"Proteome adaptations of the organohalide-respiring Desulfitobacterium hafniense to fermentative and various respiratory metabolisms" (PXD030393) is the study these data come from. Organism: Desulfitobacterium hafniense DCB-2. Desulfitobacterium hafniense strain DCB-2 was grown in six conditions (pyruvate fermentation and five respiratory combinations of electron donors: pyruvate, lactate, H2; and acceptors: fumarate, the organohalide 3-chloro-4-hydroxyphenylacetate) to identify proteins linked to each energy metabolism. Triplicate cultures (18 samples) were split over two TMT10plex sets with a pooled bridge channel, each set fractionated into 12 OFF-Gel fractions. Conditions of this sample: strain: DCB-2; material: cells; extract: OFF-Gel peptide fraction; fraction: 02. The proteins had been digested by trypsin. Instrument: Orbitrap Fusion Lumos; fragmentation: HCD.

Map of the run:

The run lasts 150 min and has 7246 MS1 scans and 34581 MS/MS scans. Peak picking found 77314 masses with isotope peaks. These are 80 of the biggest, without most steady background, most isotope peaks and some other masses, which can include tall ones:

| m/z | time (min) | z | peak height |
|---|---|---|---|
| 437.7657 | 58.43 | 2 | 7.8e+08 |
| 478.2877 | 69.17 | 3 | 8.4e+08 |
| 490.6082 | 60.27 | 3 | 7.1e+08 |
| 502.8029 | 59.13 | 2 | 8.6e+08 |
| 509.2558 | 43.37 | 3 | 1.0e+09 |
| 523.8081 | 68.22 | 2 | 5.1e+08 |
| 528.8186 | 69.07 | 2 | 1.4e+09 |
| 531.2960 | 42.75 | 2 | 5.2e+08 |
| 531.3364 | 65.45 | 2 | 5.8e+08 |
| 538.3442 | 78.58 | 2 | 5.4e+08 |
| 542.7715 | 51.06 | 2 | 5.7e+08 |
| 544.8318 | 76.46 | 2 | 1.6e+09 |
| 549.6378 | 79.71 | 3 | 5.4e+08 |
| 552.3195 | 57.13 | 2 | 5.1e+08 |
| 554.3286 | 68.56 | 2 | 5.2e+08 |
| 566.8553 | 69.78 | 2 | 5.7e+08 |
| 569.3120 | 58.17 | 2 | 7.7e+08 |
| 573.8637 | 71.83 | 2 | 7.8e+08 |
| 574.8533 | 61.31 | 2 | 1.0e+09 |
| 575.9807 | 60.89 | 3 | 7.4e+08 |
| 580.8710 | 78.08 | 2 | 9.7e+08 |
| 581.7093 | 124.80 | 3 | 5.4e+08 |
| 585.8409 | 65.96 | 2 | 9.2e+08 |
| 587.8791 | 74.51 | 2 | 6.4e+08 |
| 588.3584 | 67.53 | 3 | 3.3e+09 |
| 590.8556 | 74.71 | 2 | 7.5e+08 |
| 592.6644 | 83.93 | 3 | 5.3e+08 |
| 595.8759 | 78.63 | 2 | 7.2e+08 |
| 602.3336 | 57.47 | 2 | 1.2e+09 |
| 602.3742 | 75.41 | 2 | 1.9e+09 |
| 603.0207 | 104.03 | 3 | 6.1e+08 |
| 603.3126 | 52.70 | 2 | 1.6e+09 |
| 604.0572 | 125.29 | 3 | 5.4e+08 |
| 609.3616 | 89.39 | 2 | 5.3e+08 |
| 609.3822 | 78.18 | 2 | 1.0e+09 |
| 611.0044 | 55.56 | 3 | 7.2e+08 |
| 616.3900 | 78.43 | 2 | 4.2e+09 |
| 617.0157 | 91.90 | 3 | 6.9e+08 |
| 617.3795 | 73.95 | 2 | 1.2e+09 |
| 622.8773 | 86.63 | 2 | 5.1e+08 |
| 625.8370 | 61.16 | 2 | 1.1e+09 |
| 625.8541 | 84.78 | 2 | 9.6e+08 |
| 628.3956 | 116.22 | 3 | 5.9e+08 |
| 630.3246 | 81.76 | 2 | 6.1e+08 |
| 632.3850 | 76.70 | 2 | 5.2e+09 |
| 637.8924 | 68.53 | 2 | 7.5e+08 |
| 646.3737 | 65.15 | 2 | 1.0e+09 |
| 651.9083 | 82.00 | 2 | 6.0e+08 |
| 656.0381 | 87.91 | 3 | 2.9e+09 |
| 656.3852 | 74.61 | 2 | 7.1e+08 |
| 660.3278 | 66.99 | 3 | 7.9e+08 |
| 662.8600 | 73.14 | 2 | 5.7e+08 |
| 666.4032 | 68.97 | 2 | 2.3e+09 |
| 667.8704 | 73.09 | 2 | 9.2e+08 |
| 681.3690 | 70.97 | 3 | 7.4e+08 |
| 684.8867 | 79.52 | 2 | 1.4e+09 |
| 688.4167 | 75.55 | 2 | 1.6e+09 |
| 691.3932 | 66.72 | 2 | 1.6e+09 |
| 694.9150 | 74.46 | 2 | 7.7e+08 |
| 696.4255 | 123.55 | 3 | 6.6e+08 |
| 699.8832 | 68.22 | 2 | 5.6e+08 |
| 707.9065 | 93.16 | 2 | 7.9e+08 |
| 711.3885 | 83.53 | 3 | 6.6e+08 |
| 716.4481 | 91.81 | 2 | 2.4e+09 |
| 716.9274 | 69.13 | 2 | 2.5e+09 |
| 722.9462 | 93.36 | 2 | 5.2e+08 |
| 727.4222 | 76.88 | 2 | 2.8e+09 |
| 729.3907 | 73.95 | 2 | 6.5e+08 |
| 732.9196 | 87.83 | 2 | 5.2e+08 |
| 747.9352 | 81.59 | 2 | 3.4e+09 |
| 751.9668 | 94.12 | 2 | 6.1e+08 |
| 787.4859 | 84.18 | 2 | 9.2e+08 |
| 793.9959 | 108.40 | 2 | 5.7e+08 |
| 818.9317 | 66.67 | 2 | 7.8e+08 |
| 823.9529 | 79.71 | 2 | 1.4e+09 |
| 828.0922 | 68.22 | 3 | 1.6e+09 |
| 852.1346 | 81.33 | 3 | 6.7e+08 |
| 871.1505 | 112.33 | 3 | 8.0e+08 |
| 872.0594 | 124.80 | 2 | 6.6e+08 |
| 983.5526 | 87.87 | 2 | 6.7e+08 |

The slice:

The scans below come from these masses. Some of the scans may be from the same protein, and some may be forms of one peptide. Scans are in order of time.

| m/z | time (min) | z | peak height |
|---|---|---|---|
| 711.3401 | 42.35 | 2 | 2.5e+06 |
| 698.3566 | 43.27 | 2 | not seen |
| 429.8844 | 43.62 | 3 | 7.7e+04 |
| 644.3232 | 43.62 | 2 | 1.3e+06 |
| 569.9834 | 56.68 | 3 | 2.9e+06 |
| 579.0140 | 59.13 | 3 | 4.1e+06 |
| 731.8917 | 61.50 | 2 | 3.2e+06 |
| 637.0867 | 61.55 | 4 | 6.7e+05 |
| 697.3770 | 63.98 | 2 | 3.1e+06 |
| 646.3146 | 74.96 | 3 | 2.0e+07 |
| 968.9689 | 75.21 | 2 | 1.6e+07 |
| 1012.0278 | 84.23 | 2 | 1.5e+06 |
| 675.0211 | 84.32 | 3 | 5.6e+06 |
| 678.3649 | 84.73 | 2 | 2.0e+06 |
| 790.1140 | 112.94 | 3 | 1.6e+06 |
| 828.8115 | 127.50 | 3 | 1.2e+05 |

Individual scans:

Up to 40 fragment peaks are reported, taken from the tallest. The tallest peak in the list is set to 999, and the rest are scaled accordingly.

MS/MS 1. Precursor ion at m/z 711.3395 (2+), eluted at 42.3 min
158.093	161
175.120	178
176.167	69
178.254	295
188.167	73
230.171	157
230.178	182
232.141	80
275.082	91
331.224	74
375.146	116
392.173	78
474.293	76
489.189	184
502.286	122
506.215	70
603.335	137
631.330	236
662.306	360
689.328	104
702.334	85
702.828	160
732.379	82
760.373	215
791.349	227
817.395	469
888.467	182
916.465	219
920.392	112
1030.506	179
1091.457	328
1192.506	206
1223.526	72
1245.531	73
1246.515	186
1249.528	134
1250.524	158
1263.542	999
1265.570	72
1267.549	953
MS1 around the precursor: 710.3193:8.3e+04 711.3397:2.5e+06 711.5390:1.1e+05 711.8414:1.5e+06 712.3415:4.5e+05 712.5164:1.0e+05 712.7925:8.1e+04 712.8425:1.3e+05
Potential peptides:
1) [TMT6plex]-TGNEEGVNC[Carbamidomethyl]GR [confident, 99%]
Protein: Reductive dehalogenase (Dhaf_0711, B8FVY9)
Fragment annotation: y1-NH3 158.093 | y1 175.120 | whole tag 230.171 | y2 232.141 | int. NC[Carbamidomethyl] 275.082 | y3-NH3 375.146 | y3 392.173 | a3 474.293 | y4-NH3 489.189 | b3 502.286 | y4 506.215 | a4 603.335 | b4 631.330 | y6 662.306 | p-H2O 2+ 702.334 | p-NH3 2+ 702.828 | a5 732.379 | b5 760.373 | y7 791.349 | b6 817.395 | a7 888.467 | b7 916.465 | y8 920.392 | b8 1030.506 | y10 1091.457

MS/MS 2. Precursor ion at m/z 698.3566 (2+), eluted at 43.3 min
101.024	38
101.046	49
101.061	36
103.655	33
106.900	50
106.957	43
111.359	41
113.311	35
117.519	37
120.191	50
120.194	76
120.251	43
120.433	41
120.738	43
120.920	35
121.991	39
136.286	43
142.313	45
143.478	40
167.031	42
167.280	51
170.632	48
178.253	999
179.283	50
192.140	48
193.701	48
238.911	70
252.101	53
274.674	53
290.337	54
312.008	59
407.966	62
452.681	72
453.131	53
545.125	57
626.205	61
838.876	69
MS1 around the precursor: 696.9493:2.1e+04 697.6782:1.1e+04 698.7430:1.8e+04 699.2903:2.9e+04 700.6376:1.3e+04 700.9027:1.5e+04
Potential peptides: no reliable match

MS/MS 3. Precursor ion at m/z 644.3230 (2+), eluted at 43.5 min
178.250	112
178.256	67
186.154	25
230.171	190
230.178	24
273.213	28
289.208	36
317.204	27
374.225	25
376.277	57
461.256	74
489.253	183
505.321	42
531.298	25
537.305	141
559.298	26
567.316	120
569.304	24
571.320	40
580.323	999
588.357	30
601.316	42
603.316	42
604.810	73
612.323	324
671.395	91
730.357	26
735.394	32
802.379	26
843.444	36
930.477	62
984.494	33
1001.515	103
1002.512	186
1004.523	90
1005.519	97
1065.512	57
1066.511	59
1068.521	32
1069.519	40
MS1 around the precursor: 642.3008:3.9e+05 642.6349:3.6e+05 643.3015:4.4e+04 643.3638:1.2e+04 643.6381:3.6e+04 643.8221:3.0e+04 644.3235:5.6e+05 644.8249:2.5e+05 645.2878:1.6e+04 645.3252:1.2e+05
Potential peptides:
1) [TMT6plex]-SGDM[Oxidation]M[Oxidation]EK[TMT6plex] [probable, 90%]
Protein: Prokaryotic membrane lipoprotein lipid attachment site profile (Dhaf_4593, B8FWU6)
Fragment annotation: whole tag 230.171 | a1 289.208 | b1 317.204 | b2 374.225 | y1 376.277 | a3 461.256 | b3 489.253 | y2 505.321 | y3-CH4SO 588.357 | p-CH4SO 2+ 612.323 | y4-CH4SO 735.394

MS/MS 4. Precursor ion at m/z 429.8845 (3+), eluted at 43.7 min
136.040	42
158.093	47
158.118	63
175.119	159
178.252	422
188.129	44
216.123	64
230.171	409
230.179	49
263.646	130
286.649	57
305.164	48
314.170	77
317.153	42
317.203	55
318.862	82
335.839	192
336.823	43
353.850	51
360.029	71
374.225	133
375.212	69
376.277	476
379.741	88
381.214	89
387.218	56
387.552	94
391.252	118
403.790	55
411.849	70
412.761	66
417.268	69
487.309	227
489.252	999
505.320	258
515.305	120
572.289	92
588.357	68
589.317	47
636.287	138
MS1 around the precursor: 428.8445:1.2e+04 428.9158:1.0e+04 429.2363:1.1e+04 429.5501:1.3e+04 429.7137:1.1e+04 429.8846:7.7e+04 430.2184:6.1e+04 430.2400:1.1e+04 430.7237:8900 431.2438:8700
Same neutral mass as scan 3, at another charge and at about the same time. Recurring here: that scan's b1, b2, b3, y1 and y2.
Potential peptides:
1) [TMT6plex]-SGDM[Oxidation]M[Oxidation]EK[TMT6plex] [confident, 99%]
Protein: Prokaryotic membrane lipoprotein lipid attachment site profile (Dhaf_4593, B8FWU6)
Fragment annotation: whole tag 230.171 | b1 317.203 | b2 374.225 | y1 376.277 | y2-H2O 487.309 | b3 489.252 | y2 505.320 | b4-CH4SO 572.289 | y3-CH4SO 588.357 | b4 636.287

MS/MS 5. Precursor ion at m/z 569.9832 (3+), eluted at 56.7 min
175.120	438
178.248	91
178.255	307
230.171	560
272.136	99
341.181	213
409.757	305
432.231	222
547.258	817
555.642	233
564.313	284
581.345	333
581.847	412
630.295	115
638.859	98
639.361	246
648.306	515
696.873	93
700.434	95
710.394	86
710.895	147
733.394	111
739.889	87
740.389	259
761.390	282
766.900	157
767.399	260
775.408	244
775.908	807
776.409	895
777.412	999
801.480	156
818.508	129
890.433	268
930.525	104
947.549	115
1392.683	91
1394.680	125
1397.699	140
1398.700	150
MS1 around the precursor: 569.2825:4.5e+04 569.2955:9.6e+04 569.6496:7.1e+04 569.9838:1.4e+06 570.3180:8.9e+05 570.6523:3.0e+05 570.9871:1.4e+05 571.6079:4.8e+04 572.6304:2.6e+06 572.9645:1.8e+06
Potential peptides:
1) [TMT6plex]-SDDTLETAK[TMT6plex]NR [confident, 99%]
Protein: Adenylate kinase (adk, B8G1Y7)
Fragment annotation: y1 175.120 | whole tag 230.171 | y2-NH3 272.136 | y5 2+ 409.757 | b2 432.231 | b3 547.258 | p-NH3 3+ 564.313 | y8 2+ 581.345 | y8 2+ iso1 581.847 | b4-H2O 630.295 | y9 2+ 638.859 | b4 648.306 | y4-NH3 700.434 | b9 2+ 710.394 | b9 2+ iso1 710.895 | a5 733.394 | b5 761.390 | y5-NH3 801.480 | y5 818.508 | b6 890.433 | y6-NH3 930.525 | y6 947.549

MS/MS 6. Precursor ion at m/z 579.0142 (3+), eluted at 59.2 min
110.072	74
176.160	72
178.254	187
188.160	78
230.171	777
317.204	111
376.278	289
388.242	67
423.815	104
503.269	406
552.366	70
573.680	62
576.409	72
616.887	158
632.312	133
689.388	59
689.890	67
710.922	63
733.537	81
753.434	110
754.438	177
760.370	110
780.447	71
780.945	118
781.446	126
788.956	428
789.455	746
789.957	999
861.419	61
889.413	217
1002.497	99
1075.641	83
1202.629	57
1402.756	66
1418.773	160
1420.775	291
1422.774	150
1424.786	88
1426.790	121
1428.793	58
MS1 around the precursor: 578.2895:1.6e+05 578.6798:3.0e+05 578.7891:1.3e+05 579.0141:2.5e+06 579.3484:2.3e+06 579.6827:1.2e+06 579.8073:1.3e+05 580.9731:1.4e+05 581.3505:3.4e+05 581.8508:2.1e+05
Potential peptides:
1) [TMT6plex]-SADEQEIK[TMT6plex]K[TMT6plex] [confident, 99%]
Protein: Chaperone protein DnaJ (dnaJ, B8FUN3)
Fragment annotation: whole tag 230.171 | b1 317.204 | y1 376.278 | b2 388.242 | y3 2+ 423.815 | b3 503.269 | y5 2+ 552.366 | y6 2+ 616.887 | b4 632.312 | y2 733.537 | b5 760.370 | a6 861.419 | b6 889.413 | b7 1002.497

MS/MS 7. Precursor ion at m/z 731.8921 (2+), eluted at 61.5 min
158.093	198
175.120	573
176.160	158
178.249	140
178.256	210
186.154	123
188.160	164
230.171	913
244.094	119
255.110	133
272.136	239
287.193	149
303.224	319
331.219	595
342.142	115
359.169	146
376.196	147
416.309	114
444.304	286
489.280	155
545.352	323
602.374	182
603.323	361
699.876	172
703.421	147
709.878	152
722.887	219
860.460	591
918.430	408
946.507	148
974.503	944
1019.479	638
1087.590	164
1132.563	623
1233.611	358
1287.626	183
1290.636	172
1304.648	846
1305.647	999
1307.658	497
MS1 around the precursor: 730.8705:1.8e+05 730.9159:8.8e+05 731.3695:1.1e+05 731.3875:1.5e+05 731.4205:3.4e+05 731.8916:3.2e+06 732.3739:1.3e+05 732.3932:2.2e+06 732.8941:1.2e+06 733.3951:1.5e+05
Potential peptides:
1) [TMT6plex]-TLTGEENISNR [confident, 99%]
Protein: Pyruvate phosphate dikinase PEP/pyruvate-binding (Dhaf_3294, B8G2G2)
Fragment annotation: y1-NH3 158.093 | y1 175.120 | whole tag 230.171 | int. EN 244.094 | y2-NH3 272.136 | a1 303.224 | b1 331.219 | y3-NH3 359.169 | y3 376.196 | a2 416.309 | b2 444.304 | y4 489.280 | b3 545.352 | b4 602.374 | y5 603.323 | p-H2O 2+ 722.887 | b6 860.460 | y8 918.430 | a7 946.507 | b7 974.503 | y9 1019.479 | b8 1087.590 | y10 1132.563

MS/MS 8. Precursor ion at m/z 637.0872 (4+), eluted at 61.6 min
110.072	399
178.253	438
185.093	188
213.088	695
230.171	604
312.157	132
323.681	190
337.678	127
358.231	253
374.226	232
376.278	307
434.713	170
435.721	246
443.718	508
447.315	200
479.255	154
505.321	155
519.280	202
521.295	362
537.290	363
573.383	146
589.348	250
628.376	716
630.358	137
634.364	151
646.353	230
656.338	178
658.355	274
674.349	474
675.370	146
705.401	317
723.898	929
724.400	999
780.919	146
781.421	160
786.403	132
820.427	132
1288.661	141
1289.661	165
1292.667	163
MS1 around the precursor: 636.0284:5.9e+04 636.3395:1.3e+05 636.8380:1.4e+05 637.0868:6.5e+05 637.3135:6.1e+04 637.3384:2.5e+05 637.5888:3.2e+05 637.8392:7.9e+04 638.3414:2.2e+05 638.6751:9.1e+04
Potential peptides:
1) [TMT6plex]-QYH[Oxidation]PDVNPGDK[TMT6plex]DAEEK[TMT6plex] [likely, 65%]
2) none of these [unlikely, 35%]
Protein: Chaperone protein DnaJ (dnaJ, B8FUN3), if the peptide is right
Fragment annotation: imm. H 110.072 | int. PD-CO 185.093 | int. PD 213.088 | whole tag 230.171 | int. PDV 312.157 | b3 2+ 337.678 | b1 358.231 | y1 376.278 | b5-H2O 2+ 434.713 | b5 2+ 443.718 | y2 505.321 | b2 521.295 | y6 2+ 589.348 | y3 634.364 | a3 646.353 | b3-H2O 656.338 | b3 674.349 | y8 2+ 675.370 | y4 705.401 | y9 2+ 723.898 | y9 2+ iso1 724.400 | y10 2+ 780.919 | y10 2+ iso1 781.421 | y5 820.427

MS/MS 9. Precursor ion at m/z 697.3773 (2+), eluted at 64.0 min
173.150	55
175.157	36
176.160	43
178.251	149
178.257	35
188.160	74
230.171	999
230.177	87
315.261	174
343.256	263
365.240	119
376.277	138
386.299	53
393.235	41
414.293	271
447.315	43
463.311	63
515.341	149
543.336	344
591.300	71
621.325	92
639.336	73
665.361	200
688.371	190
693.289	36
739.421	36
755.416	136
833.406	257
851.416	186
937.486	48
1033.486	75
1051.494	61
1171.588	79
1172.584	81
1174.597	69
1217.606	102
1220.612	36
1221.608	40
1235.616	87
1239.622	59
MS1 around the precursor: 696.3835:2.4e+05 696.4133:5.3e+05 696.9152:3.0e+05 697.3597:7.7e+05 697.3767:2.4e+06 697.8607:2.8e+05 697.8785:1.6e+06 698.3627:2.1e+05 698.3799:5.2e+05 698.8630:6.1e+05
Potential peptides: unidentified

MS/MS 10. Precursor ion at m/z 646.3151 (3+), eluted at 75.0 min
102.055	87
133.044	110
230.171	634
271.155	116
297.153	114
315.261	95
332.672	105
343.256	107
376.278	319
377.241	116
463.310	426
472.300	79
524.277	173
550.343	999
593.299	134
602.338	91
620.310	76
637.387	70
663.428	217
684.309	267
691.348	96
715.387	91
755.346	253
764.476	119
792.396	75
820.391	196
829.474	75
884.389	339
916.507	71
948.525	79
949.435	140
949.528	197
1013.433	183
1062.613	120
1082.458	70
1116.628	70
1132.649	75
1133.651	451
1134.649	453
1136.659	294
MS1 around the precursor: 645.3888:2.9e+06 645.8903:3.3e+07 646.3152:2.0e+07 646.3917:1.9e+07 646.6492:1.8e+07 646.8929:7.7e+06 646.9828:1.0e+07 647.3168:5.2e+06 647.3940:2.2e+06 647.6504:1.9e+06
Potential peptides:
1) [TMT6plex]-FM[Oxidation]C[Carbamidomethyl]AEEC[Carbamidomethyl]TISSK[TMT6plex] [confident, 99%]
Protein: Probable nitronate monooxygenase (Dhaf_3819, B8FRS5)
Fragment annotation: imm. E 102.055 | imm. C(cam) 133.044 | whole tag 230.171 | y1 376.278 | b1 377.241 | y2 463.310 | b2 524.277 | y3 550.343 | b3-CH4SO 620.310 | y4 663.428 | b3 684.309 | b4-CH4SO 691.348 | b4 755.346 | y5 764.476 | b5-CH4SO 820.391 | b5 884.389 | b6-CH4SO 949.435 | b6 1013.433

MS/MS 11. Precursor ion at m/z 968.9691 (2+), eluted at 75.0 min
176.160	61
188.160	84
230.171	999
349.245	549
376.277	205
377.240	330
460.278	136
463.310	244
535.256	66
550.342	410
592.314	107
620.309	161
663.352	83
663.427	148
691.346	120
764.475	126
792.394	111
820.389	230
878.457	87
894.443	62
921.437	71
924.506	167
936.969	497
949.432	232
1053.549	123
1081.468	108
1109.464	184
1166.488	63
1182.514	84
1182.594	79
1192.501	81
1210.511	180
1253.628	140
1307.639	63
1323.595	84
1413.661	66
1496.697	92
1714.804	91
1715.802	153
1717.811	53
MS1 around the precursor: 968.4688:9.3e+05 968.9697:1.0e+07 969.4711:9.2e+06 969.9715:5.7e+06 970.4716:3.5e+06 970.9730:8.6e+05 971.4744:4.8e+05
The same neutral mass as scan 10, in a different charge state and at about the same time. Shared peaks include that scan's b1, y1, y2, y3, y4 and y5.
Potential peptides:
1) [TMT6plex]-FM[Oxidation]C[Carbamidomethyl]AEEC[Carbamidomethyl]TISSK[TMT6plex] [confident, 99%]
Protein: Probable nitronate monooxygenase (Dhaf_3819, B8FRS5)
Fragment annotation: whole tag 230.171 | a1 349.245 | y1 376.277 | b1 377.240 | b2-CH4SO 460.278 | y2 463.310 | y3 550.342 | b3-CH4SO 620.309 | y4 663.427 | b4-CH4SO 691.346 | y5 764.475 | b5-CH4SO 820.389 | y6 924.506 | p-CH4SO 2+ 936.969 | b6-CH4SO 949.432 | y7 1053.549 | b7-CH4SO 1109.464 | y8 1182.594 | b8-CH4SO 1210.511 | y9 1253.628 | b9-CH4SO 1323.595 | y10 1413.661 | y11-CH4SO 1496.697

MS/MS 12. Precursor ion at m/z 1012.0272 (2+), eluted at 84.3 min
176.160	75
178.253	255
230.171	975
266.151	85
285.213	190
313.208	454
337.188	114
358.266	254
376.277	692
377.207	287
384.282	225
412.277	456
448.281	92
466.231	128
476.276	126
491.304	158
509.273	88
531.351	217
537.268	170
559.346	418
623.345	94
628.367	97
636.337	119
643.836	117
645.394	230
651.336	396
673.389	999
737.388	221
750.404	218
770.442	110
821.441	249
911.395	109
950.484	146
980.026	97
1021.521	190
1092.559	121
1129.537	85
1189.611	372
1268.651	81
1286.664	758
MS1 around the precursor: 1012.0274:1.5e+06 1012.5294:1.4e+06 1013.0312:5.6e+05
Potential peptides:
1) [TMT6plex]-M[Oxidation]VFNPPAAEAVC[Carbamidomethyl]DK[TMT6plex] [confident, 99%]
Protein: Adenylate kinase (adk, B8G1Y7)
Fragment annotation: whole tag 230.171 | int. PPA 266.151 | int. PPAA 337.188 | y1-H2O 358.266 | y1 376.277 | b1 377.207 | b2-CH4SO 412.277 | a2 448.281 | int. PPAAE 466.231 | b2 476.276 | y2 491.304 | int. PPAAEA 537.268 | b3-CH4SO 559.346 | b3 623.345 | y10 2+ 643.836 | y3 651.336 | b4-CH4SO 673.389 | b4 737.388 | y4 750.404 | b5-CH4SO 770.442 | y5 821.441 | y6 950.484 | p-CH4SO 2+ 980.026 | y7 1021.521 | y8 1092.559 | y9 1189.611 | y10-H2O 1268.651 | y10 1286.664

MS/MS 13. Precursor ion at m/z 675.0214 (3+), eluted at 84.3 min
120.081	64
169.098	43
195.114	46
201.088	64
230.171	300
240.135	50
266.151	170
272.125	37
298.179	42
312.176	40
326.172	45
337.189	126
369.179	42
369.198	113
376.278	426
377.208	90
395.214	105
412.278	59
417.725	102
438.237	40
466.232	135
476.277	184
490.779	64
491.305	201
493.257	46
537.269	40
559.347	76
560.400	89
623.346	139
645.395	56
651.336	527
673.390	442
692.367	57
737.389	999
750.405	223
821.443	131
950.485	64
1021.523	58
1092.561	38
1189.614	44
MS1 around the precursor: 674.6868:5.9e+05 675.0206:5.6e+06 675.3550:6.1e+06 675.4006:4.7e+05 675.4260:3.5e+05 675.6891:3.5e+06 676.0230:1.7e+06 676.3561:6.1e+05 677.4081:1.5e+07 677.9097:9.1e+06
The same neutral mass as scan 12, at another charge and at about the same time. Recurring here: that scan's y2, y3, y4, y5, y6, y7, y8 and y9.
Potential peptides:
1) [TMT6plex]-M[Oxidation]VFNPPAAEAVC[Carbamidomethyl]DK[TMT6plex] [confident, 99%]
Protein: Adenylate kinase (adk, B8G1Y7)
Fragment annotation: imm. F 120.081 | int. PA 169.098 | int. PP 195.114 | int. AE 201.088 | whole tag 230.171 | int. PAA 240.135 | int. PPA 266.151 | int. AAE 272.125 | y3 2+ 326.172 | int. PPAA 337.189 | int. PAAE 369.179 | y1 376.278 | b1 377.208 | b2-CH4SO 412.278 | int. PPAAE 466.232 | b2 476.277 | y2 491.305 | int. PPAAEA 537.269 | b3-CH4SO 559.347 | b3 623.346 | y3 651.336 | b4-CH4SO 673.390 | b4 737.389 | y4 750.405 | y5 821.443 | y6 950.485 | y7 1021.523 | y8 1092.561 | y9 1189.614

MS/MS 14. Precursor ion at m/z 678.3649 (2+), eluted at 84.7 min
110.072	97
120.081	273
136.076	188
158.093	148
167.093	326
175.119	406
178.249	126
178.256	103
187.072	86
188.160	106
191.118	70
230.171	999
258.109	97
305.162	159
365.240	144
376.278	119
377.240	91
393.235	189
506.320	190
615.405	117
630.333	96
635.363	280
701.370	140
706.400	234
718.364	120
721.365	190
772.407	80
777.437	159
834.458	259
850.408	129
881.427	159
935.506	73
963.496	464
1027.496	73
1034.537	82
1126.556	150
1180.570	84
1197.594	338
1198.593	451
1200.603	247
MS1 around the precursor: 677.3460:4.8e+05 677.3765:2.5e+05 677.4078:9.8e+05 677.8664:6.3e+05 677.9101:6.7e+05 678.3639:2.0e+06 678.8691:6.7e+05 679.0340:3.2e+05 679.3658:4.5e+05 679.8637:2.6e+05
Potential peptides:
1) [TMT6plex]-YLEAAGEAFR [confident, 99%]
Protein: Pyruvate phosphate dikinase PEP/pyruvate-binding (Dhaf_3294, B8G2G2)
Fragment annotation: imm. F 120.081 | imm. Y 136.076 | y1-NH3 158.093 | y1 175.119 | int. GE 187.072 | whole tag 230.171 | int. AGE 258.109 | y2-NH3 305.162 | a1 365.240 | b1 393.235 | b2 506.320 | b3 635.363 | b4 706.400 | y7 721.365 | b5 777.437 | b6 834.458 | y8 850.408 | a7 935.506 | b7 963.496 | b8 1034.537

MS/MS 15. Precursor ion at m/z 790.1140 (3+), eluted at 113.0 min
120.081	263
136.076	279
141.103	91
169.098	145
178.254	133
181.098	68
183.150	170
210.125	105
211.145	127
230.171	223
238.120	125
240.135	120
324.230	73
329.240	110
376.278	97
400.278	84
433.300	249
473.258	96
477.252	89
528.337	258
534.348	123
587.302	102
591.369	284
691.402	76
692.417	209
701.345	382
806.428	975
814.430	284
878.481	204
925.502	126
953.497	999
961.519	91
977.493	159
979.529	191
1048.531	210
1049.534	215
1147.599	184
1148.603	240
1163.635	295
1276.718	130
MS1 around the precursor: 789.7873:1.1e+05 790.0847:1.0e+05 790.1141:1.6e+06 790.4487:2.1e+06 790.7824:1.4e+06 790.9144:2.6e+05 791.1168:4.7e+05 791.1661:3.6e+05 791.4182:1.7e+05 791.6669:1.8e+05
Potential peptides:
1) [TMT6plex]-VAQYDFPILITGETGTGK[TMT6plex] [confident, 99%]
Protein: Sigma54 specific transcriptional regulator, Fis family (Dhaf_1361, B8G299)
Fragment annotation: imm. F 120.081 | imm. Y 136.076 | int. PI-CO 183.150 | int. PI 211.145 | whole tag 230.171 | int. PIL 324.230 | b1 329.240 | y1 376.278 | b2 400.278 | y2 433.300 | b3 528.337 | y3 534.348 | y4 591.369 | b4 691.402 | y5 692.417 | b5 806.428 | y7 878.481 | a6 925.502 | b6 953.497 | y8-H2O 961.519 | y8 979.529 | b8 1163.635 | b9 1276.718

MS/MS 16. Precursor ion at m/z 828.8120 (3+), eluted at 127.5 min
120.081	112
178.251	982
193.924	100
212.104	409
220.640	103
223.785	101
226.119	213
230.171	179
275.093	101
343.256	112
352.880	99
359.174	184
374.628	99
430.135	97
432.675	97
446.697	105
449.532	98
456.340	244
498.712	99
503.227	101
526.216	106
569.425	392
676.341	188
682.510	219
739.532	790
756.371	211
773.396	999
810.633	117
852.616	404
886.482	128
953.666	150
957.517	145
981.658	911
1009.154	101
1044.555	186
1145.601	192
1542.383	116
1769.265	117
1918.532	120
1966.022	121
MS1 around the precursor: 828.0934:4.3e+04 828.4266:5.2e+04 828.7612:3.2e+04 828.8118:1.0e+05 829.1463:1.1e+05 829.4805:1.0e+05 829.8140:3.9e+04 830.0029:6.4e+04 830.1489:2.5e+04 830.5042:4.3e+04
Potential peptides:
1) [TMT6plex]-LLLLGLEPNFTSALPPQFER [confident, 99%]
Protein: Sigma54 specific transcriptional regulator, Fis family (Dhaf_1361, B8G299)
Fragment annotation: imm. F 120.081 | int. PN 212.104 | y3 2+ 226.119 | whole tag 230.171 | b1 343.256 | int. PNF 359.174 | b2 456.340 | b3 569.425 | y5 676.341 | b4 682.510 | b5 739.532 | y6-NH3 756.371 | y6 773.396 | b6 852.616 | y7 886.482 | a7 953.666 | y8 957.517 | b7 981.658 | y9 1044.555 | y10 1145.601

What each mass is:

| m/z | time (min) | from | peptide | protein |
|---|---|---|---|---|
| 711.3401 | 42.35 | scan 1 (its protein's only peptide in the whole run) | [TMT6plex]-TGNEEGVNC[Carbamidomethyl]GR | Reductive dehalogenase (B8FVY9) (rests on one peptide) |
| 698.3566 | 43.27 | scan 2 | unlabelled | - |
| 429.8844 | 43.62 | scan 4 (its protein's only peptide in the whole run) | [TMT6plex]-SGDM[Oxidation]M[Oxidation]EK[TMT6plex] | Prokaryotic membrane lipoprotein lipid attachment site profile (B8FWU6) (rests on one peptide) |
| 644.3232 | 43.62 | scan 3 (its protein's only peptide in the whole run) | [TMT6plex]-SGDM[Oxidation]M[Oxidation]EK[TMT6plex] | Prokaryotic membrane lipoprotein lipid attachment site profile (B8FWU6) (rests on one peptide) |
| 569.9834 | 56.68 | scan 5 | [TMT6plex]-SDDTLETAK[TMT6plex]NR | adk |
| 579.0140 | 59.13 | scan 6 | [TMT6plex]-SADEQEIK[TMT6plex]K[TMT6plex] | dnaJ |
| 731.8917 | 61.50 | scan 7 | [TMT6plex]-TLTGEENISNR | Pyruvate phosphate dikinase PEP/pyruvate-binding (B8G2G2) |
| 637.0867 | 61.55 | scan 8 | [TMT6plex]-QYH[Oxidation]PDVNPGDK[TMT6plex]DAEEK[TMT6plex] (uncertain) | dnaJ, if the peptide is right |
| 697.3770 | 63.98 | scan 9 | unlabelled | - |
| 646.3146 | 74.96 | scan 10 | [TMT6plex]-FM[Oxidation]C[Carbamidomethyl]AEEC[Carbamidomethyl]TISSK[TMT6plex] | Probable nitronate monooxygenase (B8FRS5) |
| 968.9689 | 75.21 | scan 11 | [TMT6plex]-FM[Oxidation]C[Carbamidomethyl]AEEC[Carbamidomethyl]TISSK[TMT6plex] | Probable nitronate monooxygenase (B8FRS5) |
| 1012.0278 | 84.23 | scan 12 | [TMT6plex]-M[Oxidation]VFNPPAAEAVC[Carbamidomethyl]DK[TMT6plex] | adk |
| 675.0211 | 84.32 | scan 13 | [TMT6plex]-M[Oxidation]VFNPPAAEAVC[Carbamidomethyl]DK[TMT6plex] | adk |
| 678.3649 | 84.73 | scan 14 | [TMT6plex]-YLEAAGEAFR | Pyruvate phosphate dikinase PEP/pyruvate-binding (B8G2G2) |
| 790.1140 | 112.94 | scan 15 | [TMT6plex]-VAQYDFPILITGETGTGK[TMT6plex] | Sigma54 specific transcriptional regulator, Fis family (B8G299) |
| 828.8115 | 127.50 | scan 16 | [TMT6plex]-LLLLGLEPNFTSALPPQFER | Sigma54 specific transcriptional regulator, Fis family (B8G299) |

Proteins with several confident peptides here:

- Scans 5, 12 and 13: 2 peptides of Adenylate kinase (adk, B8G1Y7). These scans cover residues 139-152 and 161-171 of its 217 residues.
- Scans 7 and 14: 2 peptides of Pyruvate phosphate dikinase PEP/pyruvate-binding (Dhaf_3294, B8G2G2). These scans cover residues 476-486 and 519-528 of its 837 residues.
- Scans 15 and 16: 2 peptides of Sigma54 specific transcriptional regulator, Fis family (Dhaf_1361, B8G299). These scans cover residues 79-98 and 465-482 of its 744 residues.